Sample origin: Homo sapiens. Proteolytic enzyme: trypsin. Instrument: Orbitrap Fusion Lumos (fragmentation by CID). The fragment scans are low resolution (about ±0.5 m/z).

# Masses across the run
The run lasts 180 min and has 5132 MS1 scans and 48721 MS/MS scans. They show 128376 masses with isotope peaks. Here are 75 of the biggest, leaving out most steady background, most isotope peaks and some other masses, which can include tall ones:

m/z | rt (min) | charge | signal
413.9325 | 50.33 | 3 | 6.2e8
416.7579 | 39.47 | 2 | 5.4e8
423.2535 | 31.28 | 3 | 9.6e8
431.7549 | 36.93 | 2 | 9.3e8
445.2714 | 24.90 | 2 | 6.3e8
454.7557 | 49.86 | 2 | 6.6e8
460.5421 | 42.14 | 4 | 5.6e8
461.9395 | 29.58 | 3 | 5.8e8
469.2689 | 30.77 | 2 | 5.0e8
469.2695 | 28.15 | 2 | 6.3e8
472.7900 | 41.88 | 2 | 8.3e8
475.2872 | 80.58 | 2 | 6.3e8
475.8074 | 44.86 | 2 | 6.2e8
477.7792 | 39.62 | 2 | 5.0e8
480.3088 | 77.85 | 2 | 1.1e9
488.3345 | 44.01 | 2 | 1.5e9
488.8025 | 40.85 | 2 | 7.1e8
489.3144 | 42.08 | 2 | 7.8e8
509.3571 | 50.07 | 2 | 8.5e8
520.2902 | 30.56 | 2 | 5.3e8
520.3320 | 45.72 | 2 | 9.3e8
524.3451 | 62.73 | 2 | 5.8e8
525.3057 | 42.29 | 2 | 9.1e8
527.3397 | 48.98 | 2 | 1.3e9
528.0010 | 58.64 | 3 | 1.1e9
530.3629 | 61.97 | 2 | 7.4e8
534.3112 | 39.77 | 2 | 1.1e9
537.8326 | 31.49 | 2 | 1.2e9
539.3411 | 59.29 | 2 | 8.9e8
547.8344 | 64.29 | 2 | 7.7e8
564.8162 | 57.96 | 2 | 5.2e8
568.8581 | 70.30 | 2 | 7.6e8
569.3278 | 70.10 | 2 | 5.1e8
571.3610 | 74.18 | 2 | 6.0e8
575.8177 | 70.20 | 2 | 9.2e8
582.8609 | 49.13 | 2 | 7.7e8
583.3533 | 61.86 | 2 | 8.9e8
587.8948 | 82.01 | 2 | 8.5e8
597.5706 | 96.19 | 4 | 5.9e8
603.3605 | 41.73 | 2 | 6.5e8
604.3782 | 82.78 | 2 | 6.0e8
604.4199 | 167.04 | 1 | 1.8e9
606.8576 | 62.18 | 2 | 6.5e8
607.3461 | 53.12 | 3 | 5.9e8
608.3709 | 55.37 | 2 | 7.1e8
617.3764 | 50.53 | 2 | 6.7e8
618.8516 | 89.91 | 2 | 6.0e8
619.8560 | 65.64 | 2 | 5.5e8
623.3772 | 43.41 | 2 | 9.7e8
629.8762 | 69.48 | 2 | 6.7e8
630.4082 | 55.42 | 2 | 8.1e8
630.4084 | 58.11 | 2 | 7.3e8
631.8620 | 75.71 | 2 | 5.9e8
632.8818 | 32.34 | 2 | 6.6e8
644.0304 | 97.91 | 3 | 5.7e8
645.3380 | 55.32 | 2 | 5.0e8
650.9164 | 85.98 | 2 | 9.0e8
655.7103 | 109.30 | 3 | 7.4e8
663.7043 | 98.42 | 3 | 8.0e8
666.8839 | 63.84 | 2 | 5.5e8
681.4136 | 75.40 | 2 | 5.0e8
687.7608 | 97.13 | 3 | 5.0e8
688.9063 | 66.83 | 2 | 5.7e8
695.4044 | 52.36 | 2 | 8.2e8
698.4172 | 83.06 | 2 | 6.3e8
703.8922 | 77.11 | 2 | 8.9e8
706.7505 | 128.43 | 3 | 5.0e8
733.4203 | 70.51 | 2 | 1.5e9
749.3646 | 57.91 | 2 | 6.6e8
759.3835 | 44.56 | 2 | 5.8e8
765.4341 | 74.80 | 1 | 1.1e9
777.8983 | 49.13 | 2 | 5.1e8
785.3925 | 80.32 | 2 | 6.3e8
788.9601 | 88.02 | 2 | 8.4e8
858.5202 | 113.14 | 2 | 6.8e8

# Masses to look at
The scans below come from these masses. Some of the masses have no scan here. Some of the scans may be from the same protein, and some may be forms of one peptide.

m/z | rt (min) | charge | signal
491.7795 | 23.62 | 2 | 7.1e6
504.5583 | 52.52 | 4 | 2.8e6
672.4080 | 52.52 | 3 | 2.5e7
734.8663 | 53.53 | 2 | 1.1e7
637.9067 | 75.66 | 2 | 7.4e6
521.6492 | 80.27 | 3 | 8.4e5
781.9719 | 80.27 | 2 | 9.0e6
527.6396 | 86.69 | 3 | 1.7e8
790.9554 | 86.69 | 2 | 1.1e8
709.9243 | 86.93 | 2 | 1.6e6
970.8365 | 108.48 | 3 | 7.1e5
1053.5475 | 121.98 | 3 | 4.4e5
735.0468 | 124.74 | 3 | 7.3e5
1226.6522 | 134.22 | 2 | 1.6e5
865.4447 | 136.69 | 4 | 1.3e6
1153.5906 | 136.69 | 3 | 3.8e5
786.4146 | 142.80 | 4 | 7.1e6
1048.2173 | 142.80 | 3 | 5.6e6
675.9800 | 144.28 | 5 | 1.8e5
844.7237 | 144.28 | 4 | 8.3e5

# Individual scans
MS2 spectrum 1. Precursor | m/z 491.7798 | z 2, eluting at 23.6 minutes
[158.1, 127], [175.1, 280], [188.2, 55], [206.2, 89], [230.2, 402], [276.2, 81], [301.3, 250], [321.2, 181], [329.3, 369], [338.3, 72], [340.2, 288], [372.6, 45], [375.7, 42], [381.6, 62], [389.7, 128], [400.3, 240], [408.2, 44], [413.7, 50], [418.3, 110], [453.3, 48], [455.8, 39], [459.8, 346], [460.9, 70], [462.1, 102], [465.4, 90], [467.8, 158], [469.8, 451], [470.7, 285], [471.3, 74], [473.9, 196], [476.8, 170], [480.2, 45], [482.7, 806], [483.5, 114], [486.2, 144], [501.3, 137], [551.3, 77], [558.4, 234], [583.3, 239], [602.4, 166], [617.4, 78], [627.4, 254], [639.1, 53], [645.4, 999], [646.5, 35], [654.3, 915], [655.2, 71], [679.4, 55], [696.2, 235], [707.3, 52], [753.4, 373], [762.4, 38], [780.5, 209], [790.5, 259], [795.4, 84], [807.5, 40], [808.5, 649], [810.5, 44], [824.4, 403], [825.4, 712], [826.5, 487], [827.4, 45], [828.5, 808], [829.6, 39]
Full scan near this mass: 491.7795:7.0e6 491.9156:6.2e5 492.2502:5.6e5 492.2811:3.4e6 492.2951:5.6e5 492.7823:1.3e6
Top hit: (tmt)-VATGSYR (prob. 0.99)
Fragment annotation:
[158.1, 127] "y1-17", [175.1, 280] "y1", [188.2, 55] "unassigned", [206.2, 89] "unassigned", [230.2, 402] "unassigned", [276.2, 81] "unassigned", [301.3, 250] "a1", [321.2, 181] "y2-17", [329.3, 369] "b1", [338.3, 72] "y2", [340.2, 288] "unassigned", [372.6, 45] "unassigned", [375.7, 42] "unassigned", [381.6, 62] "unassigned", [389.7, 128] "unassigned", [400.3, 240] "b2", [408.2, 44] "y3-17", [413.7, 50] "unassigned", [418.3, 110] "unassigned", [453.3, 48] "unassigned", [455.8, 39] "unassigned", [459.8, 346] "unassigned", [460.9, 70] "unassigned", [462.1, 102] "unassigned", [465.4, 90] "unassigned", [467.8, 158] "unassigned", [469.8, 451] "unassigned", [470.7, 285] "unassigned", [471.3, 74] "unassigned", [473.9, 196] "unassigned", [476.8, 170] "unassigned", [480.2, 45] "unassigned", [482.7, 806] "precursor-18^2", [483.5, 114] "unassigned", [486.2, 144] "unassigned", [501.3, 137] "b3", [551.3, 77] "unassigned", [558.4, 234] "b4", [583.3, 239] "y5", [602.4, 166] "unassigned", [617.4, 78] "a5", [627.4, 254] "b5-18", [639.1, 53] "unassigned", [645.4, 999] "b5", [646.5, 35] "b5 isotope", [654.3, 915] "y6", [655.2, 71] "y6 isotope", [679.4, 55] "unassigned", [696.2, 235] "unassigned", [707.3, 52] "unassigned", [753.4, 373] "unassigned", [762.4, 38] "unassigned", [780.5, 209] "a6", [790.5, 259] "b6-18", [795.4, 84] "unassigned", [807.5, 40] "unassigned", [808.5, 649] "b6", [810.5, 44] "unassigned", [824.4, 403] "unassigned", [825.4, 712] "unassigned", [826.5, 487] "unassigned", [827.4, 45] "unassigned", [828.5, 808] "unassigned", [829.6, 39] "unassigned"

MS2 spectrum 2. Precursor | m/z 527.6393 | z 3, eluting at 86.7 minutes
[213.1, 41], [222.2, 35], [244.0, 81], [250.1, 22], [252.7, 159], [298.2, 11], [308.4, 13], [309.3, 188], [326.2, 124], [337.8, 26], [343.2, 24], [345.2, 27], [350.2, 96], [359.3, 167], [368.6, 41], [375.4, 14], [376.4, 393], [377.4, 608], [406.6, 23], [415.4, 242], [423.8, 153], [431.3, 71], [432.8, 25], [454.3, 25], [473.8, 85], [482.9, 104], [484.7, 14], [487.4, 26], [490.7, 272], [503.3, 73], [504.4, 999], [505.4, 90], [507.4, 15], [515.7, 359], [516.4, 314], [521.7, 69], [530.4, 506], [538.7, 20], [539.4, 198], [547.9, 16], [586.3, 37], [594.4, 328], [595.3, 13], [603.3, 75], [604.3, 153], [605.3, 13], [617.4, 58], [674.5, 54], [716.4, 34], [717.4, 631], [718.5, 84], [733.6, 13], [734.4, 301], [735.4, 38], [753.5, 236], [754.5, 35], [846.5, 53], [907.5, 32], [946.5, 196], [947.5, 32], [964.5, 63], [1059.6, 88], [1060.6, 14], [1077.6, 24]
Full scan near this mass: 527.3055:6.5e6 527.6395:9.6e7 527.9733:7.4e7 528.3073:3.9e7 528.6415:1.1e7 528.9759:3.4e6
Top hit: (tmt)-SADTLW(kyn)GIQK(tmt) (prob. 0.90)
Fragment annotation:
[213.1, 41] "unassigned", [222.2, 35] "unassigned", [244.0, 81] "unassigned", [250.1, 22] "unassigned", [252.7, 159] "y2^2", [298.2, 11] "unassigned", [308.4, 13] "unassigned", [309.3, 188] "y3^2", [326.2, 124] "unassigned", [337.8, 26] "y4^2", [343.2, 24] "unassigned", [345.2, 27] "unassigned", [350.2, 96] "b5-18^2", [359.3, 167] "b5^2 or y1-17", [368.6, 41] "unassigned", [375.4, 14] "unassigned", [376.4, 393] "y1", [377.4, 608] "unassigned", [406.6, 23] "unassigned", [415.4, 242] "unassigned", [423.8, 153] "unassigned", [431.3, 71] "unassigned", [432.8, 25] "y5^2", [454.3, 25] "b6^2", [473.8, 85] "b7-18^2", [482.9, 104] "b7^2", [484.7, 14] "unassigned", [487.4, 26] "y2-17", [490.7, 272] "unassigned", [503.3, 73] "b3", [504.4, 999] "y2", [505.4, 90] "y2 isotope", [507.4, 15] "unassigned", [515.7, 359] "unassigned", [516.4, 314] "unassigned", [521.7, 69] "unassigned", [530.4, 506] "b8-18^2", [538.7, 20] "unassigned", [539.4, 198] "b8^2", [547.9, 16] "unassigned", [586.3, 37] "b4-18", [594.4, 328] "b9-18^2", [595.3, 13] "unassigned", [603.3, 75] "b9^2", [604.3, 153] "b4", [605.3, 13] "b4 isotope", [617.4, 58] "y3", [674.5, 54] "y4", [716.4, 34] "unassigned", [717.4, 631] "b5", [718.5, 84] "b5 isotope", [733.6, 13] "unassigned", [734.4, 301] "unassigned", [735.4, 38] "unassigned", [753.5, 236] "unassigned", [754.5, 35] "unassigned", [846.5, 53] "unassigned", [907.5, 32] "b6", [946.5, 196] "b7-18", [947.5, 32] "b7-18 isotope", [964.5, 63] "b7", [1059.6, 88] "b8-18", [1060.6, 14] "b8-18 isotope", [1077.6, 24] "b8"

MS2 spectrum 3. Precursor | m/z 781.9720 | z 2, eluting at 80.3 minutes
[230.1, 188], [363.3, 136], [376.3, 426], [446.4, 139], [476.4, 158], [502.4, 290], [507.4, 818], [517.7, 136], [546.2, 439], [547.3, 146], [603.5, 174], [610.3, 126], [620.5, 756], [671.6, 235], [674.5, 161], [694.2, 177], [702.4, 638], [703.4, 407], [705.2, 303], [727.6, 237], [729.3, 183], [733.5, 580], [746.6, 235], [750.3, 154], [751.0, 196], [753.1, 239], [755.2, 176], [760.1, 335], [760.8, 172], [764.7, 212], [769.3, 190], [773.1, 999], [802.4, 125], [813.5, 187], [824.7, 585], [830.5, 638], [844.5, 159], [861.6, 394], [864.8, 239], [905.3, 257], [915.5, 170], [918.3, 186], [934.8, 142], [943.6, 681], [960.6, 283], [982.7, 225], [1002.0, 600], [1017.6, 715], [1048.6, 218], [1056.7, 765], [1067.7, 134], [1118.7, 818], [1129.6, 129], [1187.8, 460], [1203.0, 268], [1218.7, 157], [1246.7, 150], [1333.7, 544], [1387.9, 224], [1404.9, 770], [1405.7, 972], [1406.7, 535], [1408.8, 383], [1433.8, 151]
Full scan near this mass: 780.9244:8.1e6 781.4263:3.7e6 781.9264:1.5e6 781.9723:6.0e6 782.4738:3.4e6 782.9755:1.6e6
Top hit: (tmt)-SQTGVQILMK(tmt) (prob. 0.99)
Fragment annotation:
[230.1, 188] "unassigned", [363.3, 136] "unassigned", [376.3, 426] "y1", [446.4, 139] "unassigned", [476.4, 158] "unassigned", [502.4, 290] "unassigned", [507.4, 818] "y2", [517.7, 136] "unassigned", [546.2, 439] "b3", [547.3, 146] "b3 isotope", [603.5, 174] "b4 or y3-17", [610.3, 126] "unassigned", [620.5, 756] "y3", [671.6, 235] "unassigned", [674.5, 161] "unassigned", [694.2, 177] "unassigned", [702.4, 638] "b5", [703.4, 407] "unassigned", [705.2, 303] "unassigned", [727.6, 237] "unassigned", [729.3, 183] "unassigned", [733.5, 580] "y4", [746.6, 235] "unassigned", [750.3, 154] "unassigned", [751.0, 196] "unassigned", [753.1, 239] "unassigned", [755.2, 176] "unassigned", [760.1, 335] "unassigned", [760.8, 172] "unassigned", [764.7, 212] "unassigned", [769.3, 190] "unassigned", [773.1, 999] "precursor-18^2", [802.4, 125] "unassigned", [813.5, 187] "b6-17", [824.7, 585] "unassigned", [830.5, 638] "b6", [844.5, 159] "unassigned", [861.6, 394] "y5", [864.8, 239] "unassigned", [905.3, 257] "unassigned", [915.5, 170] "a7", [918.3, 186] "unassigned", [934.8, 142] "unassigned", [943.6, 681] "b7", [960.6, 283] "y6", [982.7, 225] "unassigned", [1002.0, 600] "unassigned", [1017.6, 715] "y7", [1048.6, 218] "unassigned", [1056.7, 765] "b8", [1067.7, 134] "unassigned", [1118.7, 818] "y8", [1129.6, 129] "unassigned", [1187.8, 460] "b9", [1203.0, 268] "unassigned", [1218.7, 157] "unassigned", [1246.7, 150] "y9", [1333.7, 544] "unassigned", [1387.9, 224] "unassigned", [1404.9, 770] "unassigned", [1405.7, 972] "unassigned", [1406.7, 535] "unassigned", [1408.8, 383] "unassigned", [1433.8, 151] "unassigned"

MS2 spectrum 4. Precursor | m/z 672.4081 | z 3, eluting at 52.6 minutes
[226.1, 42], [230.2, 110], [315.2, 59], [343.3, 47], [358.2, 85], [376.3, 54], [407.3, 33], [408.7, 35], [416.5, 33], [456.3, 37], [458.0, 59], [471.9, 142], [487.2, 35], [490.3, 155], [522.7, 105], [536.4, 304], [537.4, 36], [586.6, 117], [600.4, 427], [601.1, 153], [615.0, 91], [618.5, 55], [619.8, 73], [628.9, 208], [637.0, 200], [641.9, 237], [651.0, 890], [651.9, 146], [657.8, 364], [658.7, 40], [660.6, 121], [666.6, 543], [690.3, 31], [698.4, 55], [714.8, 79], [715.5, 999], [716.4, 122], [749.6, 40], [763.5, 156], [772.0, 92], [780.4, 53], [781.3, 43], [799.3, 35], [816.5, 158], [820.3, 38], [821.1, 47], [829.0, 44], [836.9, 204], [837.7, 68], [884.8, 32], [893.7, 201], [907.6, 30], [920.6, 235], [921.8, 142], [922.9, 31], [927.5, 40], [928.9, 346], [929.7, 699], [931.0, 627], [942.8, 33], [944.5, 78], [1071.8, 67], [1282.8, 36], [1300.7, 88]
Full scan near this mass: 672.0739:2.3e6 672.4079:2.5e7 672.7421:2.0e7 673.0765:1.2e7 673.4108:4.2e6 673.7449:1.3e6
Top hit: (tmt)-LLK(tmt)EEQTPQNK(tmt) (prob. 0.99)
Fragment annotation:
[226.1, 42] "unassigned", [230.2, 110] "unassigned", [315.2, 59] "a1", [343.3, 47] "b1", [358.2, 85] "y1-18 or y4^2", [376.3, 54] "y1", [407.3, 33] "b3^2", [408.7, 35] "y5^2", [416.5, 33] "unassigned", [456.3, 37] "b2", [458.0, 59] "unassigned", [471.9, 142] "b4^2", [487.2, 35] "unassigned", [490.3, 155] "y2", [522.7, 105] "unassigned", [536.4, 304] "b5^2", [537.4, 36] "unassigned", [586.6, 117] "unassigned", [600.4, 427] "b6^2 or y3-18", [601.1, 153] "unassigned", [615.0, 91] "unassigned", [618.5, 55] "y3", [619.8, 73] "unassigned", [628.9, 208] "unassigned", [637.0, 200] "unassigned", [641.9, 237] "b7-18^2", [651.0, 890] "b7^2", [651.9, 146] "unassigned", [657.8, 364] "unassigned", [658.7, 40] "unassigned", [660.6, 121] "unassigned", [666.6, 543] "precursor-18^3", [690.3, 31] "unassigned", [698.4, 55] "y4-17", [714.8, 79] "unassigned", [715.5, 999] "y4", [716.4, 122] "y4 isotope", [749.6, 40] "unassigned", [763.5, 156] "b9^2", [772.0, 92] "unassigned", [780.4, 53] "y9^2", [781.3, 43] "unassigned", [799.3, 35] "unassigned", [816.5, 158] "y5", [820.3, 38] "unassigned", [821.1, 47] "unassigned", [829.0, 44] "unassigned", [836.9, 204] "y10^2", [837.7, 68] "unassigned", [884.8, 32] "unassigned", [893.7, 201] "unassigned", [907.6, 30] "unassigned", [920.6, 235] "unassigned", [921.8, 142] "unassigned", [922.9, 31] "unassigned", [927.5, 40] "y6-17", [928.9, 346] "unassigned", [929.7, 699] "unassigned", [931.0, 627] "unassigned", [942.8, 33] "b4", [944.5, 78] "y6", [1071.8, 67] "b5", [1282.8, 36] "b7-18", [1300.7, 88] "b7"

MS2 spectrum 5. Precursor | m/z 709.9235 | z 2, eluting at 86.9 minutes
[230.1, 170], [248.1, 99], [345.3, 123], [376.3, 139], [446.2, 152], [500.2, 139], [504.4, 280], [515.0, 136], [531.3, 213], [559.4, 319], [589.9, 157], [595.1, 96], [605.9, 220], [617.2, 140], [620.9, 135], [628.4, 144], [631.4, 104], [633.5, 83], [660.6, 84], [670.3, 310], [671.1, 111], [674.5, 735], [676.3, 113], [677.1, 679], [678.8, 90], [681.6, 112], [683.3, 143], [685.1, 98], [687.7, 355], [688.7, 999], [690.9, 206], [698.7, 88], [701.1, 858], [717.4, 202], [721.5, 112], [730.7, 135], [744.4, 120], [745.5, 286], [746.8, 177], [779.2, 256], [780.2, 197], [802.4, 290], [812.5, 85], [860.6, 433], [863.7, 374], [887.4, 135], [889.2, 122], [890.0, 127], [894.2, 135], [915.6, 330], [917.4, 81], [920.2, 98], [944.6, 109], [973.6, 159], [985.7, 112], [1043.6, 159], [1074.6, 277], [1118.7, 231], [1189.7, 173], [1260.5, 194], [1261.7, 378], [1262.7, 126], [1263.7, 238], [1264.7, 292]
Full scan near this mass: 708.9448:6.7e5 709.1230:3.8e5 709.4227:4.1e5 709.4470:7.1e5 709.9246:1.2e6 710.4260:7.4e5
Compared with scan 2, this peptide measures about 162.06 Da lighter. The peaks in common include scan 2's y1, y2 and y4. Moved by the same mass: scan 2's b6 to 745.5 (b4 here), b7 to 802.4 (b5 here), b8 to 915.6 (b6 here).
Top hit: (tmt)-DTLWGIQK(tmt) (prob. 0.99)
Fragment annotation:
[230.1, 170] "unassigned", [248.1, 99] "unassigned", [345.3, 123] "b1", [376.3, 139] "y1", [446.2, 152] "b2", [500.2, 139] "unassigned", [504.4, 280] "y2", [515.0, 136] "unassigned", [531.3, 213] "a3", [559.4, 319] "b3", [589.9, 157] "unassigned", [595.1, 96] "unassigned", [605.9, 220] "unassigned", [617.2, 140] "unassigned", [620.9, 135] "unassigned", [628.4, 144] "unassigned", [631.4, 104] "unassigned", [633.5, 83] "unassigned", [660.6, 84] "unassigned", [670.3, 310] "unassigned", [671.1, 111] "unassigned", [674.5, 735] "y4", [676.3, 113] "unassigned", [677.1, 679] "unassigned", [678.8, 90] "unassigned", [681.6, 112] "unassigned", [683.3, 143] "unassigned", [685.1, 98] "unassigned", [687.7, 355] "unassigned", [688.7, 999] "unassigned", [690.9, 206] "unassigned", [698.7, 88] "unassigned", [701.1, 858] "precursor-18^2", [717.4, 202] "unassigned", [721.5, 112] "unassigned", [730.7, 135] "unassigned", [744.4, 120] "unassigned", [745.5, 286] "b4", [746.8, 177] "unassigned", [779.2, 256] "unassigned", [780.2, 197] "unassigned", [802.4, 290] "b5", [812.5, 85] "unassigned", [860.6, 433] "y5", [863.7, 374] "unassigned", [887.4, 135] "unassigned", [889.2, 122] "unassigned", [890.0, 127] "unassigned", [894.2, 135] "unassigned", [915.6, 330] "b6", [917.4, 81] "unassigned", [920.2, 98] "unassigned", [944.6, 109] "unassigned", [973.6, 159] "y6", [985.7, 112] "unassigned", [1043.6, 159] "b7", [1074.6, 277] "y7", [1118.7, 231] "unassigned", [1189.7, 173] "unassigned", [1260.5, 194] "unassigned", [1261.7, 378] "unassigned", [1262.7, 126] "unassigned", [1263.7, 238] "unassigned", [1264.7, 292] "unassigned"

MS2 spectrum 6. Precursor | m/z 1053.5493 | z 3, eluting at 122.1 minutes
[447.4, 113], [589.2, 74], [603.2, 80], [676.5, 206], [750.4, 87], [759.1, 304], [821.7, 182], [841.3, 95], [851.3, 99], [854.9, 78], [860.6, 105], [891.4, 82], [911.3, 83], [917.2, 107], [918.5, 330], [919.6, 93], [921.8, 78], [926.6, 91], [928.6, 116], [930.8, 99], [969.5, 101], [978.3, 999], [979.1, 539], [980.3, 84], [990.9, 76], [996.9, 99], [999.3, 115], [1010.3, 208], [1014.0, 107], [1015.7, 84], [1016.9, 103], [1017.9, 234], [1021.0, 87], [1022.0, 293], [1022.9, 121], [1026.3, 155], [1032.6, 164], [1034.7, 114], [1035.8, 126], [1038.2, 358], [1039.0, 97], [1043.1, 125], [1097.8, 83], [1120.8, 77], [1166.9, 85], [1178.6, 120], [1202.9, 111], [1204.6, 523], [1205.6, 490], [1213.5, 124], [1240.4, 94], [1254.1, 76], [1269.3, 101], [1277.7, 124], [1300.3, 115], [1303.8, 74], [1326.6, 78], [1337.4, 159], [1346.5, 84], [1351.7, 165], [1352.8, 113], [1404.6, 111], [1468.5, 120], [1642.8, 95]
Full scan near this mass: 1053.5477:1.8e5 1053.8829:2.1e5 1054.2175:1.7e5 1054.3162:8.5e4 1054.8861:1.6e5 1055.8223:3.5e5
Top hit: (tmt)-LM(ox)SELVSNGVQIYQFPTDDDTIAK(tmt) (prob. 0.90)
Fragment annotation:
[447.4, 113] "y2", [589.2, 74] "unassigned", [603.2, 80] "unassigned", [676.5, 206] "y10^2", [750.4, 87] "unassigned", [759.1, 304] "b12^2", [821.7, 182] "unassigned", [841.3, 95] "unassigned", [851.3, 99] "unassigned", [854.9, 78] "unassigned", [860.6, 105] "unassigned", [891.4, 82] "y6", [911.3, 83] "unassigned", [917.2, 107] "unassigned", [918.5, 330] "b6", [919.6, 93] "b6 isotope", [921.8, 78] "unassigned", [926.6, 91] "unassigned", [928.6, 116] "unassigned", [930.8, 99] "unassigned", [969.5, 101] "unassigned", [978.3, 999] "b15^2", [979.1, 539] "unassigned", [980.3, 84] "unassigned", [990.9, 76] "unassigned", [996.9, 99] "unassigned", [999.3, 115] "unassigned", [1010.3, 208] "unassigned", [1014.0, 107] "unassigned", [1015.7, 84] "unassigned", [1016.9, 103] "unassigned", [1017.9, 234] "unassigned", [1021.0, 87] "y16^2", [1022.0, 293] "unassigned", [1022.9, 121] "unassigned", [1026.3, 155] "unassigned", [1032.6, 164] "unassigned", [1034.7, 114] "unassigned", [1035.8, 126] "unassigned", [1038.2, 358] "unassigned", [1039.0, 97] "unassigned", [1043.1, 125] "unassigned", [1097.8, 83] "unassigned", [1120.8, 77] "unassigned", [1166.9, 85] "unassigned", [1178.6, 120] "unassigned", [1202.9, 111] "unassigned", [1204.6, 523] "y9", [1205.6, 490] "y9 isotope", [1213.5, 124] "unassigned", [1240.4, 94] "unassigned", [1254.1, 76] "unassigned", [1269.3, 101] "unassigned", [1277.7, 124] "unassigned", [1300.3, 115] "b21^2", [1303.8, 74] "unassigned", [1326.6, 78] "unassigned", [1337.4, 159] "unassigned", [1346.5, 84] "unassigned", [1351.7, 165] "y10", [1352.8, 113] "y10 isotope", [1404.6, 111] "unassigned", [1468.5, 120] "unassigned", [1642.8, 95] "y12"

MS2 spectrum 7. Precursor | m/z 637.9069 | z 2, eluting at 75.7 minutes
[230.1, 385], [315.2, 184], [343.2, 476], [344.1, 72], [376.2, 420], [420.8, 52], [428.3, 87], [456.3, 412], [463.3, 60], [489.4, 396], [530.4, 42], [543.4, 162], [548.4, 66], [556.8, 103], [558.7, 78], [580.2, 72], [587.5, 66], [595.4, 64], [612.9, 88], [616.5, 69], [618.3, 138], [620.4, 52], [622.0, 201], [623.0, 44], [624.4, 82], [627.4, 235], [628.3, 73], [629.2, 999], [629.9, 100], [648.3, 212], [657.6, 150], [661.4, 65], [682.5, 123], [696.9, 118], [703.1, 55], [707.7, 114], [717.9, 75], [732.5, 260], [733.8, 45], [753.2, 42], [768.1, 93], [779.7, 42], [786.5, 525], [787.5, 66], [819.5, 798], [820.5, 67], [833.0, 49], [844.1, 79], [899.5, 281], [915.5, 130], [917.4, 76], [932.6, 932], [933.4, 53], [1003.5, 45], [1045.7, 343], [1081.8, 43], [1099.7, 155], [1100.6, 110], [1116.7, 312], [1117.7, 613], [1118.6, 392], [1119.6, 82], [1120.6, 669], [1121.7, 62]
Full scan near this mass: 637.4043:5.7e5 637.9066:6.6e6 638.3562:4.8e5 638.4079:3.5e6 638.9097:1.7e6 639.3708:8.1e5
Top hit: (tmt)-LLSNELK(tmt) (prob. 0.99)
Fragment annotation:
[230.1, 385] "unassigned", [315.2, 184] "a1", [343.2, 476] "b1", [344.1, 72] "unassigned", [376.2, 420] "y1", [420.8, 52] "unassigned", [428.3, 87] "a2", [456.3, 412] "b2", [463.3, 60] "unassigned", [489.4, 396] "y2", [530.4, 42] "unassigned", [543.4, 162] "b3", [548.4, 66] "unassigned", [556.8, 103] "unassigned", [558.7, 78] "unassigned", [580.2, 72] "unassigned", [587.5, 66] "unassigned", [595.4, 64] "unassigned", [612.9, 88] "unassigned", [616.5, 69] "unassigned", [618.3, 138] "y3", [620.4, 52] "unassigned", [622.0, 201] "unassigned", [623.0, 44] "unassigned", [624.4, 82] "unassigned", [627.4, 235] "unassigned", [628.3, 73] "unassigned", [629.2, 999] "precursor-18^2", [629.9, 100] "unassigned", [648.3, 212] "unassigned", [657.6, 150] "unassigned", [661.4, 65] "unassigned", [682.5, 123] "unassigned", [696.9, 118] "unassigned", [703.1, 55] "unassigned", [707.7, 114] "unassigned", [717.9, 75] "unassigned", [732.5, 260] "y4", [733.8, 45] "unassigned", [753.2, 42] "unassigned", [768.1, 93] "unassigned", [779.7, 42] "unassigned", [786.5, 525] "b5", [787.5, 66] "b5 isotope", [819.5, 798] "y5", [820.5, 67] "y5 isotope", [833.0, 49] "unassigned", [844.1, 79] "unassigned", [899.5, 281] "b6", [915.5, 130] "y6-17", [917.4, 76] "unassigned", [932.6, 932] "y6", [933.4, 53] "y6 isotope", [1003.5, 45] "unassigned", [1045.7, 343] "unassigned", [1081.8, 43] "unassigned", [1099.7, 155] "unassigned", [1100.6, 110] "unassigned", [1116.7, 312] "unassigned", [1117.7, 613] "unassigned", [1118.6, 392] "unassigned", [1119.6, 82] "unassigned", [1120.6, 669] "unassigned", [1121.7, 62] "unassigned"

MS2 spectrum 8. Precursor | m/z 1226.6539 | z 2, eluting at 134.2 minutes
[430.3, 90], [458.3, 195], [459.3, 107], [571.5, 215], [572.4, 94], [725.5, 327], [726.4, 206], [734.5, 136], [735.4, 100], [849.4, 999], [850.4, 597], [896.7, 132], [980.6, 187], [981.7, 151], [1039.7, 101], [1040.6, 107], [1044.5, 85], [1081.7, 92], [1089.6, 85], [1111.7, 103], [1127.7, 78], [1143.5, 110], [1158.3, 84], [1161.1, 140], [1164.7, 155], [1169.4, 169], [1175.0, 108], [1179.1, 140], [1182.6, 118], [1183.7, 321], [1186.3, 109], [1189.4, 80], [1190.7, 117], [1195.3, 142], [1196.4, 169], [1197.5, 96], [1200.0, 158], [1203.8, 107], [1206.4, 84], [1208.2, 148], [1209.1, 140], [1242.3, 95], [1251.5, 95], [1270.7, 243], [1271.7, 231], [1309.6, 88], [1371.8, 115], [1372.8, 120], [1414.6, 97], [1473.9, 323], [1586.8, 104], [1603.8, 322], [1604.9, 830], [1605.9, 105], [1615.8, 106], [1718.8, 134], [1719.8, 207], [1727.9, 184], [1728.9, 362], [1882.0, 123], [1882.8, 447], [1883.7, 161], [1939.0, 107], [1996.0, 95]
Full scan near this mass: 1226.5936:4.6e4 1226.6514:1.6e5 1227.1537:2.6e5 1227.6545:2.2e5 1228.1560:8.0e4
Top hit: (tmt)-DLIYDMTTSGSGSGLPLLVQR (prob. 0.99)
Fragment annotation:
[430.3, 90] "a2", [458.3, 195] "b2", [459.3, 107] "unassigned", [571.5, 215] "b3", [572.4, 94] "b3 isotope", [725.5, 327] "y6", [726.4, 206] "unassigned", [734.5, 136] "b4", [735.4, 100] "unassigned", [849.4, 999] "b5", [850.4, 597] "b5 isotope", [896.7, 132] "unassigned", [980.6, 187] "b6", [981.7, 151] "unassigned", [1039.7, 101] "y10", [1040.6, 107] "unassigned", [1044.5, 85] "unassigned", [1081.7, 92] "unassigned", [1089.6, 85] "unassigned", [1111.7, 103] "unassigned", [1127.7, 78] "unassigned", [1143.5, 110] "unassigned", [1158.3, 84] "unassigned", [1161.1, 140] "unassigned", [1164.7, 155] "unassigned", [1169.4, 169] "unassigned", [1175.0, 108] "unassigned", [1179.1, 140] "unassigned", [1182.6, 118] "b8", [1183.7, 321] "y12", [1186.3, 109] "unassigned", [1189.4, 80] "unassigned", [1190.7, 117] "unassigned", [1195.3, 142] "unassigned", [1196.4, 169] "unassigned", [1197.5, 96] "unassigned", [1200.0, 158] "unassigned", [1203.8, 107] "unassigned", [1206.4, 84] "unassigned", [1208.2, 148] "unassigned", [1209.1, 140] "unassigned", [1242.3, 95] "unassigned", [1251.5, 95] "b9-18", [1270.7, 243] "y13", [1271.7, 231] "y13 isotope", [1309.6, 88] "unassigned", [1371.8, 115] "y14", [1372.8, 120] "y14 isotope", [1414.6, 97] "unassigned", [1473.9, 323] "unassigned", [1586.8, 104] "y16-17", [1603.8, 322] "y16", [1604.9, 830] "unassigned", [1605.9, 105] "unassigned", [1615.8, 106] "unassigned", [1718.8, 134] "y17", [1719.8, 207] "unassigned", [1727.9, 184] "b15", [1728.9, 362] "unassigned", [1882.0, 123] "y18", [1882.8, 447] "unassigned", [1883.7, 161] "unassigned", [1939.0, 107] "unassigned", [1996.0, 95] "unassigned"

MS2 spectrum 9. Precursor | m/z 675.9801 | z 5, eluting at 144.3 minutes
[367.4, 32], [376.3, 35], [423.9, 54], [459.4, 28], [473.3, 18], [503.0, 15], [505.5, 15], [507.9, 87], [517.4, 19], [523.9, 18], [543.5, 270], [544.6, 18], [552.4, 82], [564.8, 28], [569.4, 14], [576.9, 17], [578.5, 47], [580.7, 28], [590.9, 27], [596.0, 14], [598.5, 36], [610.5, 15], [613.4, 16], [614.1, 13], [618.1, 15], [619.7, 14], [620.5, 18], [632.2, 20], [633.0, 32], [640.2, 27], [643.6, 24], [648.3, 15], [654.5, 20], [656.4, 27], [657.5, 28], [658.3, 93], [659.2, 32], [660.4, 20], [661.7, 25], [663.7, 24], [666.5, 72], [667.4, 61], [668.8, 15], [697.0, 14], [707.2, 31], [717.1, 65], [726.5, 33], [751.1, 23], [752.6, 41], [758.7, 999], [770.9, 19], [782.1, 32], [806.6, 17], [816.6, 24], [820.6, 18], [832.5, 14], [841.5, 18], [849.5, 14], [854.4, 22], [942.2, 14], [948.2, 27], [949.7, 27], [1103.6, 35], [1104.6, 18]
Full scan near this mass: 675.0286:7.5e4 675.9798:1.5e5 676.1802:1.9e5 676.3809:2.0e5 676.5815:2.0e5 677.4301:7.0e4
Top hit: (tmt)-LTLVC(cam)ESAPGPITM(ox)DLTGDLEALK(tmt)K(tmt) (prob. 0.98)
Fragment annotation:
[367.4, 32] "unassigned", [376.3, 35] "y1", [423.9, 54] "unassigned", [459.4, 28] "unassigned", [473.3, 18] "unassigned", [503.0, 15] "unassigned", [505.5, 15] "unassigned", [507.9, 87] "b7-18^2", [517.4, 19] "unassigned", [523.9, 18] "unassigned", [543.5, 270] "b8-18^2", [544.6, 18] "unassigned", [552.4, 82] "b8^2", [564.8, 28] "unassigned", [569.4, 14] "unassigned", [576.9, 17] "unassigned", [578.5, 47] "unassigned", [580.7, 28] "unassigned", [590.9, 27] "unassigned", [596.0, 14] "unassigned", [598.5, 36] "unassigned", [610.5, 15] "unassigned", [613.4, 16] "unassigned", [614.1, 13] "unassigned", [618.1, 15] "unassigned", [619.7, 14] "unassigned", [620.5, 18] "unassigned", [632.2, 20] "unassigned", [633.0, 32] "unassigned", [640.2, 27] "unassigned", [643.6, 24] "unassigned", [648.3, 15] "unassigned", [654.5, 20] "unassigned", [656.4, 27] "b4", [657.5, 28] "unassigned", [658.3, 93] "unassigned", [659.2, 32] "unassigned", [660.4, 20] "unassigned", [661.7, 25] "unassigned", [663.7, 24] "unassigned", [666.5, 72] "y8^2", [667.4, 61] "unassigned", [668.8, 15] "unassigned", [697.0, 14] "unassigned", [707.2, 31] "unassigned", [717.1, 65] "unassigned", [726.5, 33] "unassigned", [751.1, 23] "unassigned", [752.6, 41] "unassigned", [758.7, 999] "y17^3", [770.9, 19] "unassigned", [782.1, 32] "unassigned", [806.6, 17] "unassigned", [816.6, 24] "b5", [820.6, 18] "unassigned", [832.5, 14] "unassigned", [841.5, 18] "unassigned", [849.5, 14] "unassigned", [854.4, 22] "unassigned", [942.2, 14] "unassigned", [948.2, 27] "unassigned", [949.7, 27] "unassigned", [1103.6, 35] "b8", [1104.6, 18] "b8 isotope"

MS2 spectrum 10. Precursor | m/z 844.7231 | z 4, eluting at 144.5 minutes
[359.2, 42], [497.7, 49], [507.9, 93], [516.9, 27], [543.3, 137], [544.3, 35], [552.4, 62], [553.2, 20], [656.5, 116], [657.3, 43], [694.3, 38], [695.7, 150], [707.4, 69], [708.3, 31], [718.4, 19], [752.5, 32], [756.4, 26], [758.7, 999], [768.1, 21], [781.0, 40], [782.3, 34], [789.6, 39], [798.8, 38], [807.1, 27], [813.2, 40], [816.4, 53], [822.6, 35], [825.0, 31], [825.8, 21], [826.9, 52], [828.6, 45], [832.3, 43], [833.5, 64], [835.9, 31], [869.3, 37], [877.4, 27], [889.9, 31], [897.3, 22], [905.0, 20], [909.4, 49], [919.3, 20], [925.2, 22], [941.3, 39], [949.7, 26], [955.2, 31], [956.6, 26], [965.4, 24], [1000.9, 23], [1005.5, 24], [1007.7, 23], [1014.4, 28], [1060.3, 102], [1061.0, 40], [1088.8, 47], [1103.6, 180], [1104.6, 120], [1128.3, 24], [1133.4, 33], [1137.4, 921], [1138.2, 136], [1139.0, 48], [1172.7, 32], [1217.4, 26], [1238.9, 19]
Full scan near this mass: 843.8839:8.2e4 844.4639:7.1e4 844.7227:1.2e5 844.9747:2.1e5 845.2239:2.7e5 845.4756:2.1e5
The same neutral mass as scan 9, at another charge and at about the same time. Recurring here: scan 9's b4, b8 and y17^3.
Top hit: (tmt)-LTLVC(cam)ESAPGPITM(ox)DLTGDLEALK(tmt)K(tmt) (prob. 0.90)
Fragment annotation:
[359.2, 42] "unassigned", [497.7, 49] "unassigned", [507.9, 93] "unassigned", [516.9, 27] "unassigned", [543.3, 137] "unassigned", [544.3, 35] "unassigned", [552.4, 62] "unassigned", [553.2, 20] "unassigned", [656.5, 116] "b4", [657.3, 43] "b4 isotope", [694.3, 38] "unassigned", [695.7, 150] "unassigned", [707.4, 69] "unassigned", [708.3, 31] "unassigned", [718.4, 19] "unassigned", [752.5, 32] "unassigned", [756.4, 26] "unassigned", [758.7, 999] "y17^3", [768.1, 21] "unassigned", [781.0, 40] "unassigned", [782.3, 34] "unassigned", [789.6, 39] "unassigned", [798.8, 38] "unassigned", [807.1, 27] "unassigned", [813.2, 40] "unassigned", [816.4, 53] "unassigned", [822.6, 35] "unassigned", [825.0, 31] "unassigned", [825.8, 21] "unassigned", [826.9, 52] "unassigned", [828.6, 45] "unassigned", [832.3, 43] "unassigned", [833.5, 64] "unassigned", [835.9, 31] "unassigned", [869.3, 37] "unassigned", [877.4, 27] "unassigned", [889.9, 31] "unassigned", [897.3, 22] "unassigned", [905.0, 20] "unassigned", [909.4, 49] "unassigned", [919.3, 20] "unassigned", [925.2, 22] "unassigned", [941.3, 39] "unassigned", [949.7, 26] "unassigned", [955.2, 31] "y13^2", [956.6, 26] "unassigned", [965.4, 24] "unassigned", [1000.9, 23] "unassigned", [1005.5, 24] "unassigned", [1007.7, 23] "unassigned", [1014.4, 28] "unassigned", [1060.3, 102] "y15^2", [1061.0, 40] "unassigned", [1088.8, 47] "y16^2", [1103.6, 180] "b8", [1104.6, 120] "b8 isotope", [1128.3, 24] "unassigned", [1133.4, 33] "unassigned", [1137.4, 921] "y17^2", [1138.2, 136] "unassigned", [1139.0, 48] "unassigned", [1172.7, 32] "unassigned", [1217.4, 26] "unassigned", [1238.9, 19] "unassigned"

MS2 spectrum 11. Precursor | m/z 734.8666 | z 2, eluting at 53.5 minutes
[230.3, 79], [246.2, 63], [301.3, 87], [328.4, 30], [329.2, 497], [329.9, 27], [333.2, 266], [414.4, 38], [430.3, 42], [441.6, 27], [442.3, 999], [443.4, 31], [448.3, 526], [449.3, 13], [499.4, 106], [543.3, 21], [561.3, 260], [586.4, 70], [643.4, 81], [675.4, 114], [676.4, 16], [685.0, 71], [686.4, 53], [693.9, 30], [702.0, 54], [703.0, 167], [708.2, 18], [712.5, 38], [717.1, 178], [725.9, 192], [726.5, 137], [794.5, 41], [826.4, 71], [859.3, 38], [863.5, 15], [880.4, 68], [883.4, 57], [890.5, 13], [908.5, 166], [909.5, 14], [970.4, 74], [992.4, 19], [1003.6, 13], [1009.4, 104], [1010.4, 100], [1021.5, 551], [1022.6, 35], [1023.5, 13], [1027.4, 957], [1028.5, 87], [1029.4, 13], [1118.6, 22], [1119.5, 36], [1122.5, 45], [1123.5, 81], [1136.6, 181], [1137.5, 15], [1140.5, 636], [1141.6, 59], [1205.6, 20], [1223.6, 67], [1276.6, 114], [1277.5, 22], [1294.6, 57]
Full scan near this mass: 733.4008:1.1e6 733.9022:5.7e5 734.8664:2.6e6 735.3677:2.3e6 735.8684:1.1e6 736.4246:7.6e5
Top hit: (tmt)-VIGSGC(triox)NLDSAR (prob. 0.90)
Fragment annotation:
[230.3, 79] "unassigned", [246.2, 63] "y2", [301.3, 87] "a1", [328.4, 30] "unassigned", [329.2, 497] "b1", [329.9, 27] "unassigned", [333.2, 266] "y3", [414.4, 38] "a2", [430.3, 42] "y4-18", [441.6, 27] "unassigned", [442.3, 999] "b2", [443.4, 31] "b2 isotope", [448.3, 526] "y4", [449.3, 13] "y4 isotope", [499.4, 106] "b3", [543.3, 21] "y5-18", [561.3, 260] "y5", [586.4, 70] "b4", [643.4, 81] "b5", [675.4, 114] "y6", [676.4, 16] "y6 isotope", [685.0, 71] "unassigned", [686.4, 53] "unassigned", [693.9, 30] "unassigned", [702.0, 54] "unassigned", [703.0, 167] "unassigned", [708.2, 18] "unassigned", [712.5, 38] "unassigned", [717.1, 178] "unassigned", [725.9, 192] "precursor-18^2", [726.5, 137] "unassigned", [794.5, 41] "b6", [826.4, 71] "y7", [859.3, 38] "unassigned", [863.5, 15] "unassigned", [880.4, 68] "a7", [883.4, 57] "y8", [890.5, 13] "b7-18", [908.5, 166] "b7", [909.5, 14] "b7 isotope", [970.4, 74] "y9", [992.4, 19] "unassigned", [1003.6, 13] "b8-18", [1009.4, 104] "y10-18", [1010.4, 100] "unassigned", [1021.5, 551] "b8", [1022.6, 35] "b8 isotope", [1023.5, 13] "unassigned", [1027.4, 957] "y10", [1028.5, 87] "y10 isotope", [1029.4, 13] "unassigned", [1118.6, 22] "b9-18", [1119.5, 36] "b9-17", [1122.5, 45] "y11-18", [1123.5, 81] "y11-17", [1136.6, 181] "b9", [1137.5, 15] "b9 isotope", [1140.5, 636] "y11", [1141.6, 59] "y11 isotope", [1205.6, 20] "b10-18", [1223.6, 67] "b10", [1276.6, 114] "b11-18", [1277.5, 22] "b11-18 isotope", [1294.6, 57] "b11"

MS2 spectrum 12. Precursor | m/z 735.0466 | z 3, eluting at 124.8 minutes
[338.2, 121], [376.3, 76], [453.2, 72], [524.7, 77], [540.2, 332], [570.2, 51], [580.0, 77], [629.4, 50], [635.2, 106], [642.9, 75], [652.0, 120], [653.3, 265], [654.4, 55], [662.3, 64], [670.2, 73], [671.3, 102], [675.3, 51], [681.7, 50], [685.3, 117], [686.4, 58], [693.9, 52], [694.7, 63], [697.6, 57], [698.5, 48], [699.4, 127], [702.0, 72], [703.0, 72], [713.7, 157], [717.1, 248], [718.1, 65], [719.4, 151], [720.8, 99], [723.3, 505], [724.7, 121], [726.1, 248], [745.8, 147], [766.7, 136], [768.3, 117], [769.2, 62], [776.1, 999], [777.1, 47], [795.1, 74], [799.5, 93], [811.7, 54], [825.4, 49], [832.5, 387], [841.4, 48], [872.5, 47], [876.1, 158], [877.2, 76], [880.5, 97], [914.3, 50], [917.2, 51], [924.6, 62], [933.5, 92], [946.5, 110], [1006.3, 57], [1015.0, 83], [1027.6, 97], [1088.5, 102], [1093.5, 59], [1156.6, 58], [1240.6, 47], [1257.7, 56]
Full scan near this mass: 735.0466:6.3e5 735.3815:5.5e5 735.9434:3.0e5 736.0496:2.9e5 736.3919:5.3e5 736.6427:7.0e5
Top hit: (tmt)-ISIQQFTEM(ox)NLLSDYR (prob. 0.99)
Fragment annotation:
[338.2, 121] "y2", [376.3, 76] "unassigned", [453.2, 72] "y3", [524.7, 77] "unassigned", [540.2, 332] "y4", [570.2, 51] "unassigned", [580.0, 77] "unassigned", [629.4, 50] "y10^2", [635.2, 106] "unassigned", [642.9, 75] "unassigned", [652.0, 120] "unassigned", [653.3, 265] "y5", [654.4, 55] "unassigned", [662.3, 64] "b9^2", [670.2, 73] "unassigned", [671.3, 102] "b4", [675.3, 51] "unassigned", [681.7, 50] "unassigned", [685.3, 117] "unassigned", [686.4, 58] "unassigned", [693.9, 52] "unassigned", [694.7, 63] "unassigned", [697.6, 57] "unassigned", [698.5, 48] "unassigned", [699.4, 127] "unassigned", [702.0, 72] "unassigned", [703.0, 72] "unassigned", [713.7, 157] "unassigned", [717.1, 248] "unassigned", [718.1, 65] "unassigned", [719.4, 151] "b10^2", [720.8, 99] "unassigned", [723.3, 505] "unassigned", [724.7, 121] "unassigned", [726.1, 248] "unassigned", [745.8, 147] "unassigned", [766.7, 136] "y12^2 or b11-18^2", [768.3, 117] "unassigned", [769.2, 62] "unassigned", [776.1, 999] "b11^2", [777.1, 47] "unassigned", [795.1, 74] "unassigned", [799.5, 93] "b5", [811.7, 54] "unassigned", [825.4, 49] "unassigned", [832.5, 387] "b12^2", [841.4, 48] "unassigned", [872.5, 47] "unassigned", [876.1, 158] "b13^2", [877.2, 76] "unassigned", [880.5, 97] "y7", [914.3, 50] "unassigned", [917.2, 51] "unassigned", [924.6, 62] "b14-18^2", [933.5, 92] "b14^2", [946.5, 110] "b6", [1006.3, 57] "unassigned", [1015.0, 83] "b15^2", [1027.6, 97] "y8", [1088.5, 102] "unassigned", [1093.5, 59] "unassigned", [1156.6, 58] "y9", [1240.6, 47] "unassigned", [1257.7, 56] "y10"

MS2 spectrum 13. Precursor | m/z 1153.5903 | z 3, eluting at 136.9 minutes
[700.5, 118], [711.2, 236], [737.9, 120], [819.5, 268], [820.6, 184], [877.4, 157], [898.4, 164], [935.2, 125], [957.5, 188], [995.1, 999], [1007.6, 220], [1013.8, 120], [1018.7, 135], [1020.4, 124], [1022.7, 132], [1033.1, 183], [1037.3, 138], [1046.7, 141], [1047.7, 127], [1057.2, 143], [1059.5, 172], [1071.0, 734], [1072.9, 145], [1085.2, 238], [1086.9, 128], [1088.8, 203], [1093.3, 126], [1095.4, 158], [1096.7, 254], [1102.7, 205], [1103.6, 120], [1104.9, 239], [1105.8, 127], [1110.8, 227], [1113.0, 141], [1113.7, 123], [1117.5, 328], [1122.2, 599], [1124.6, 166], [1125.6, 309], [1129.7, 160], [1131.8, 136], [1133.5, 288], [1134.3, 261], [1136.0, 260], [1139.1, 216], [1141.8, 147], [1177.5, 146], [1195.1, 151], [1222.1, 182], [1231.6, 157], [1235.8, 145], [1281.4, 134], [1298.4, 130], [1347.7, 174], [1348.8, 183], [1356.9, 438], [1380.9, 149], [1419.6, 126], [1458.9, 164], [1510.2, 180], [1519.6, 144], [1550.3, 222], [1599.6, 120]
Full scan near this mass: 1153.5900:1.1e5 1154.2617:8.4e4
Top hit: (tmt)-EALTQFIEEESLSDYDRDAEASLAAVK(tmt) (prob. 0.90)
Fragment annotation:
[700.5, 118] "unassigned", [711.2, 236] "unassigned", [737.9, 120] "unassigned", [819.5, 268] "y13^2", [820.6, 184] "unassigned", [877.4, 157] "unassigned", [898.4, 164] "unassigned", [935.2, 125] "unassigned", [957.5, 188] "unassigned", [995.1, 999] "unassigned", [1007.6, 220] "unassigned", [1013.8, 120] "unassigned", [1018.7, 135] "unassigned", [1020.4, 124] "y17^2", [1022.7, 132] "unassigned", [1033.1, 183] "unassigned", [1037.3, 138] "unassigned", [1046.7, 141] "unassigned", [1047.7, 127] "unassigned", [1057.2, 143] "unassigned", [1059.5, 172] "unassigned", [1071.0, 734] "unassigned", [1072.9, 145] "unassigned", [1085.2, 238] "y18^2", [1086.9, 128] "unassigned", [1088.8, 203] "y9", [1093.3, 126] "unassigned", [1095.4, 158] "unassigned", [1096.7, 254] "unassigned", [1102.7, 205] "unassigned", [1103.6, 120] "unassigned", [1104.9, 239] "unassigned", [1105.8, 127] "unassigned", [1110.8, 227] "unassigned", [1113.0, 141] "unassigned", [1113.7, 123] "unassigned", [1117.5, 328] "unassigned", [1122.2, 599] "unassigned", [1124.6, 166] "unassigned", [1125.6, 309] "unassigned", [1129.7, 160] "unassigned", [1131.8, 136] "unassigned", [1133.5, 288] "unassigned", [1134.3, 261] "unassigned", [1136.0, 260] "unassigned", [1139.1, 216] "unassigned", [1141.8, 147] "unassigned", [1177.5, 146] "unassigned", [1195.1, 151] "unassigned", [1222.1, 182] "unassigned", [1231.6, 157] "unassigned", [1235.8, 145] "unassigned", [1281.4, 134] "unassigned", [1298.4, 130] "unassigned", [1347.7, 174] "unassigned", [1348.8, 183] "unassigned", [1356.9, 438] "unassigned", [1380.9, 149] "unassigned", [1419.6, 126] "b10", [1458.9, 164] "y24^2", [1510.2, 180] "unassigned", [1519.6, 144] "unassigned", [1550.3, 222] "unassigned", [1599.6, 120] "unassigned"

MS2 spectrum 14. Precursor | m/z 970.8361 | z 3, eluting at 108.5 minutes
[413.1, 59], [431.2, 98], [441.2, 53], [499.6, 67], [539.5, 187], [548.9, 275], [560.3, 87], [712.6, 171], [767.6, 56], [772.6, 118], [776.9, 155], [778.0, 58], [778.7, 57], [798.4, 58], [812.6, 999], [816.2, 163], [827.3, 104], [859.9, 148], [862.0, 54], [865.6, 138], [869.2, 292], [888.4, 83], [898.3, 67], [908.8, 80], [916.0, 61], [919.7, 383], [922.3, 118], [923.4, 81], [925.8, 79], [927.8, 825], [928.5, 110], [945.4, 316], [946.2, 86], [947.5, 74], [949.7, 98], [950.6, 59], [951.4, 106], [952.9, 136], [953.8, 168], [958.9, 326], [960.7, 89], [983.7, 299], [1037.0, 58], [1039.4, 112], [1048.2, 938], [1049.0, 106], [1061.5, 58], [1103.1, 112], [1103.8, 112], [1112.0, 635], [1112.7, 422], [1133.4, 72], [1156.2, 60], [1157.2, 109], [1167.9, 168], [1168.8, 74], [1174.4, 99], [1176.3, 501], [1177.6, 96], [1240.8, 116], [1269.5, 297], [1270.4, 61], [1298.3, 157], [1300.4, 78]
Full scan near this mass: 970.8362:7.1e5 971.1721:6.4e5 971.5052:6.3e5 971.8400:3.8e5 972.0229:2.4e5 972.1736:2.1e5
Top hit: (ac)-SGEDEQQEQTIAEDLVVTK(tmt)YK(tmt) (prob. 0.99)
Fragment annotation:
[413.1, 59] "b4-18", [431.2, 98] "b4", [441.2, 53] "unassigned", [499.6, 67] "y4^2", [539.5, 187] "y2", [548.9, 275] "y5^2", [560.3, 87] "b5", [712.6, 171] "y8^2", [767.6, 56] "unassigned", [772.6, 118] "unassigned", [776.9, 155] "unassigned", [778.0, 58] "unassigned", [778.7, 57] "unassigned", [798.4, 58] "b7-18", [812.6, 999] "y10^2", [816.2, 163] "b7", [827.3, 104] "unassigned", [859.9, 148] "unassigned", [862.0, 54] "unassigned", [865.6, 138] "unassigned", [869.2, 292] "y11^2", [888.4, 83] "unassigned", [898.3, 67] "unassigned", [908.8, 80] "unassigned", [916.0, 61] "unassigned", [919.7, 383] "y12^2", [922.3, 118] "unassigned", [923.4, 81] "unassigned", [925.8, 79] "unassigned", [927.8, 825] "unassigned", [928.5, 110] "unassigned", [945.4, 316] "b8", [946.2, 86] "b8 isotope", [947.5, 74] "unassigned", [949.7, 98] "unassigned", [950.6, 59] "unassigned", [951.4, 106] "unassigned", [952.9, 136] "unassigned", [953.8, 168] "unassigned", [958.9, 326] "unassigned", [960.7, 89] "unassigned", [983.7, 299] "y13^2", [1037.0, 58] "unassigned", [1039.4, 112] "y14-18^2", [1048.2, 938] "y14^2", [1049.0, 106] "unassigned", [1061.5, 58] "unassigned", [1103.1, 112] "unassigned", [1103.8, 112] "unassigned", [1112.0, 635] "y15^2", [1112.7, 422] "unassigned", [1133.4, 72] "unassigned", [1156.2, 60] "unassigned", [1157.2, 109] "unassigned", [1167.9, 168] "unassigned", [1168.8, 74] "unassigned", [1174.4, 99] "b10", [1176.3, 501] "y16^2", [1177.6, 96] "b19-18^2 or y6-18", [1240.8, 116] "y17^2", [1269.5, 297] "b11-18", [1270.4, 61] "b11-18 isotope", [1298.3, 157] "y18^2", [1300.4, 78] "unassigned"

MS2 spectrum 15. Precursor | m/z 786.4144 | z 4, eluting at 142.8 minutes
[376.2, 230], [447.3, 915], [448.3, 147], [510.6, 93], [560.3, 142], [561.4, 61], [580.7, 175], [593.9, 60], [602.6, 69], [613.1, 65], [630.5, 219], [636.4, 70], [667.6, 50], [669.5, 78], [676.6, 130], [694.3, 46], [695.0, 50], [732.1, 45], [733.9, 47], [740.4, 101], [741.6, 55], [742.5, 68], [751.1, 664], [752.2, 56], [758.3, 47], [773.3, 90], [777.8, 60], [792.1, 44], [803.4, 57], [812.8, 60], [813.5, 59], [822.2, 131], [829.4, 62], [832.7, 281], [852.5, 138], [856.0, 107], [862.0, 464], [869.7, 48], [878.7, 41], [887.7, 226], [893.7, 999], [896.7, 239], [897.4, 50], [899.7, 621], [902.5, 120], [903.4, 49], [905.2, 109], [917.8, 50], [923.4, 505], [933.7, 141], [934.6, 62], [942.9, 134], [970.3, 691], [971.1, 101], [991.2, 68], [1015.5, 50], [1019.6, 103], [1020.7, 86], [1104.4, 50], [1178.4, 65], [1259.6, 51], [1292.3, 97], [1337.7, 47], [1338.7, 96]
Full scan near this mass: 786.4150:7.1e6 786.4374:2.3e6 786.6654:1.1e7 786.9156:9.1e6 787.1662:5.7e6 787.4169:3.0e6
Relative to scan 6, this peptide measures about 16.00 Da lighter. Shared peaks include scan 6's y2 and y10^2. Shifted by that mass, divided by the ion's charge: that scan's b6 to 902.5, b12^2 to 751.1, b15^2 to 970.3, b21^2 to 1292.3.
Top hit: (tmt)-LMSELVSNGVQIYQFPTDDDTIAK(tmt) (prob. 0.99)
Fragment annotation:
[376.2, 230] "y1", [447.3, 915] "y2", [448.3, 147] "y2 isotope", [510.6, 93] "unassigned", [560.3, 142] "y3", [561.4, 61] "unassigned", [580.7, 175] "unassigned", [593.9, 60] "unassigned", [602.6, 69] "unassigned", [613.1, 65] "unassigned", [630.5, 219] "b10^2", [636.4, 70] "unassigned", [667.6, 50] "unassigned", [669.5, 78] "unassigned", [676.6, 130] "y10^2", [694.3, 46] "unassigned", [695.0, 50] "unassigned", [732.1, 45] "unassigned", [733.9, 47] "unassigned", [740.4, 101] "y11^2", [741.6, 55] "unassigned", [742.5, 68] "unassigned", [751.1, 664] "b12^2", [752.2, 56] "unassigned", [758.3, 47] "y5-18", [773.3, 90] "unassigned", [777.8, 60] "unassigned", [792.1, 44] "unassigned", [803.4, 57] "b5", [812.8, 60] "unassigned", [813.5, 59] "unassigned", [822.2, 131] "y12^2", [829.4, 62] "unassigned", [832.7, 281] "b13^2", [852.5, 138] "unassigned", [856.0, 107] "unassigned", [862.0, 464] "unassigned", [869.7, 48] "unassigned", [878.7, 41] "y13^2", [887.7, 226] "unassigned", [893.7, 999] "unassigned", [896.7, 239] "b14^2", [897.4, 50] "unassigned", [899.7, 621] "unassigned", [902.5, 120] "b6", [903.4, 49] "b6 isotope", [905.2, 109] "unassigned", [917.8, 50] "unassigned", [923.4, 505] "unassigned", [933.7, 141] "y14-18^2", [934.6, 62] "unassigned", [942.9, 134] "y14^2", [970.3, 691] "b15^2", [971.1, 101] "unassigned", [991.2, 68] "unassigned", [1015.5, 50] "unassigned", [1019.6, 103] "unassigned", [1020.7, 86] "unassigned", [1104.4, 50] "unassigned", [1178.4, 65] "unassigned", [1259.6, 51] "b10", [1292.3, 97] "b21^2", [1337.7, 47] "unassigned", [1338.7, 96] "unassigned"

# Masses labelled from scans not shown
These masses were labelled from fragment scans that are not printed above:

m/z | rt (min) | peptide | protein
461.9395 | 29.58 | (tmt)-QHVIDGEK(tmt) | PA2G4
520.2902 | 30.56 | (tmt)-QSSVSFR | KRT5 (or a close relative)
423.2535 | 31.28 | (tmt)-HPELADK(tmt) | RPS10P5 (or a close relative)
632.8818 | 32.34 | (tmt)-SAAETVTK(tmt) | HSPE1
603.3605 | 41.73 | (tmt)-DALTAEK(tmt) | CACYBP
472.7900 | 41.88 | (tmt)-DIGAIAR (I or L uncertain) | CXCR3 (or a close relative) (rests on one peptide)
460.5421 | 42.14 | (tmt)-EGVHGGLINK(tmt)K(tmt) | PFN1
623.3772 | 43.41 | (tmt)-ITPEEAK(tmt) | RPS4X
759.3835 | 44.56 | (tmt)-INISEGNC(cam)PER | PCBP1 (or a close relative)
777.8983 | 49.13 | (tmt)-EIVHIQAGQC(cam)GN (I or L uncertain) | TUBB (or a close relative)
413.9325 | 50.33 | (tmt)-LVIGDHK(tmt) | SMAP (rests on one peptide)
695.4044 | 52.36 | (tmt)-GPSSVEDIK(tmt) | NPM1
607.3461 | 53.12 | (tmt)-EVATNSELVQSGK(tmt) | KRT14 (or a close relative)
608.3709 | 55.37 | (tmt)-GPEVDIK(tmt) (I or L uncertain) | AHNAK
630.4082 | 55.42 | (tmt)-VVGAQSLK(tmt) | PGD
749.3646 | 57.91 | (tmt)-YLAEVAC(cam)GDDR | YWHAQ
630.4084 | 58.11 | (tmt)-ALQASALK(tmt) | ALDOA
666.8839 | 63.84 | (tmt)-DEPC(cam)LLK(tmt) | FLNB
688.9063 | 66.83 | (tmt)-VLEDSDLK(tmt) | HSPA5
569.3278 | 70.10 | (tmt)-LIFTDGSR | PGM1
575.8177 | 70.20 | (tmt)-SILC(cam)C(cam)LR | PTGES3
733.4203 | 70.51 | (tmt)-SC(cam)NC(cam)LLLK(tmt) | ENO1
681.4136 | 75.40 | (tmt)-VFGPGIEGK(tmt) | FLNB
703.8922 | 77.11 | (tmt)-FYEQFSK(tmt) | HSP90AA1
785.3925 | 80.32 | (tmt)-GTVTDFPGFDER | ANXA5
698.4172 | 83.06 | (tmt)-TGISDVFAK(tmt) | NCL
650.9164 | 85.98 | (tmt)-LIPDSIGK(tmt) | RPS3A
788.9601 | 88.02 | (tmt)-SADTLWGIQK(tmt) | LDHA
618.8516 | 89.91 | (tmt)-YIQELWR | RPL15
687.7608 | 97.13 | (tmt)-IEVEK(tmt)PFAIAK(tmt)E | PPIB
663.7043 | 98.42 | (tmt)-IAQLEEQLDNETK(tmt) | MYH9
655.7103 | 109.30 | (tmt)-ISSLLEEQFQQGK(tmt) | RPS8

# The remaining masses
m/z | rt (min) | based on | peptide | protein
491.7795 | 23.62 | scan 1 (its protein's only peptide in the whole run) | (tmt)-VATGSYR | FAM83F (rests on one peptide)
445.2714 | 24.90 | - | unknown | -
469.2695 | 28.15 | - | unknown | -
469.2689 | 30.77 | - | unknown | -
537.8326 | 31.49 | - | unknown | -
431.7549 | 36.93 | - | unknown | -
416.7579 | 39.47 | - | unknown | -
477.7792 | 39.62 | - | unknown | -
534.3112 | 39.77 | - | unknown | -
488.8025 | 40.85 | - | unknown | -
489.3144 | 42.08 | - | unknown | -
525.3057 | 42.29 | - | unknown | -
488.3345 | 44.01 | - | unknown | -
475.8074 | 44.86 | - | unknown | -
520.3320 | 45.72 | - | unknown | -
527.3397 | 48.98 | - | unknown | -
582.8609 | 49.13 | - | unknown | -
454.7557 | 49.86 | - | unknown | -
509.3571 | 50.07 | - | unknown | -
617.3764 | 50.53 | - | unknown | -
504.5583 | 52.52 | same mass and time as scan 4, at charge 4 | (tmt)-LLK(tmt)EEQTPQNK(tmt) | LDHA
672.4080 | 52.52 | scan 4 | (tmt)-LLK(tmt)EEQTPQNK(tmt) | LDHA
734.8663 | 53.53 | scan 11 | (tmt)-VIGSGC(triox)NLDSAR | LDHA (or a close relative)
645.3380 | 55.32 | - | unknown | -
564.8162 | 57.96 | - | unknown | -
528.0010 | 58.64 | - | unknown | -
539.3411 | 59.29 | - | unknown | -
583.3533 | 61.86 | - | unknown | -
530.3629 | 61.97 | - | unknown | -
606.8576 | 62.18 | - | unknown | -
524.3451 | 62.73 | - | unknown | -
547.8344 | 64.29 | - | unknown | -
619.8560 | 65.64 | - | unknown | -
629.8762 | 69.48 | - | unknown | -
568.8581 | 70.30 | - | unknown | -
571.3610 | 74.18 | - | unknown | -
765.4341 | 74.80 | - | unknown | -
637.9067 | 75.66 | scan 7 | (tmt)-LLSNELK(tmt) | TPM3
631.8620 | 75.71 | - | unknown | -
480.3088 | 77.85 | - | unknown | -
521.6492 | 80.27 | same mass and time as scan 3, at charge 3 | (tmt)-SQTGVQILMK(tmt) | ZNHIT6
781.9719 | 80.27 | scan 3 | (tmt)-SQTGVQILMK(tmt) | ZNHIT6
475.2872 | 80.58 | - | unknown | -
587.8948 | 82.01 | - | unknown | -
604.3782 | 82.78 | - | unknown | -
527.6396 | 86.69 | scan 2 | (tmt)-SADTLW(kyn)GIQK(tmt) | LDHA
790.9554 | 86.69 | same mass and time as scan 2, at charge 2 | (tmt)-SADTLW(kyn)GIQK(tmt) | LDHA
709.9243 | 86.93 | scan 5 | (tmt)-DTLWGIQK(tmt) | LDHA
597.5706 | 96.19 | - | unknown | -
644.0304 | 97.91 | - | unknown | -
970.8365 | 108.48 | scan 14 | (ac)-SGEDEQQEQTIAEDLVVTK(tmt)YK(tmt) | PA2G4
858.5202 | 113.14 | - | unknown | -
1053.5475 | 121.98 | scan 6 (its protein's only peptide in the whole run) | (tmt)-LM(ox)SELVSNGVQIYQFPTDDDTIAK(tmt) | SEPTIN10 (rests on one peptide)
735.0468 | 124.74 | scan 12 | (tmt)-ISIQQFTEM(ox)NLLSDYR | ZNHIT6
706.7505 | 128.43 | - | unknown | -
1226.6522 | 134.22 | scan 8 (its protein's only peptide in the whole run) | (tmt)-DLIYDMTTSGSGSGLPLLVQR | TGFBR1 (rests on one peptide)
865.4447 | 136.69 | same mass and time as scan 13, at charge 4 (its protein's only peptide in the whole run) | (tmt)-EALTQFIEEESLSDYDRDAEASLAAVK(tmt) | FERRY3 (rests on one peptide)
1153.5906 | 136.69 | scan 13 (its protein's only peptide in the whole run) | (tmt)-EALTQFIEEESLSDYDRDAEASLAAVK(tmt) | FERRY3 (rests on one peptide)
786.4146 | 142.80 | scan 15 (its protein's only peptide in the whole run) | (tmt)-LMSELVSNGVQIYQFPTDDDTIAK(tmt) | SEPTIN10 (rests on one peptide)
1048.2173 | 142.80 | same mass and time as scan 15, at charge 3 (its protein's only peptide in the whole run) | (tmt)-LMSELVSNGVQIYQFPTDDDTIAK(tmt) | SEPTIN10 (rests on one peptide)
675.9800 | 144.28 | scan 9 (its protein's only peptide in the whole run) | (tmt)-LTLVC(cam)ESAPGPITM(ox)DLTGDLEALK(tmt)K(tmt) | ARHGDIB (rests on one peptide)
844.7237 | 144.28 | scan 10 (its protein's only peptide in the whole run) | (tmt)-LTLVC(cam)ESAPGPITM(ox)DLTGDLEALK(tmt)K(tmt) | ARHGDIB (rests on one peptide)
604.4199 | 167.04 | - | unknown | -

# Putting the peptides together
- Scans 2, 4, 5 and 11: 4 peptides of L-lactate dehydrogenase A chain (LDHA, P00338). These scans cover residues 12-22, 158-169 and 319-328 of its 332 residues. 1 of the peptides could also come from a close relative.
- Scans 3 and 12: 2 peptides of Box C/D snoRNA protein 1 (ZNHIT6, Q9NWK9). These scans cover residues 264-279 and 397-406 of its 470 residues.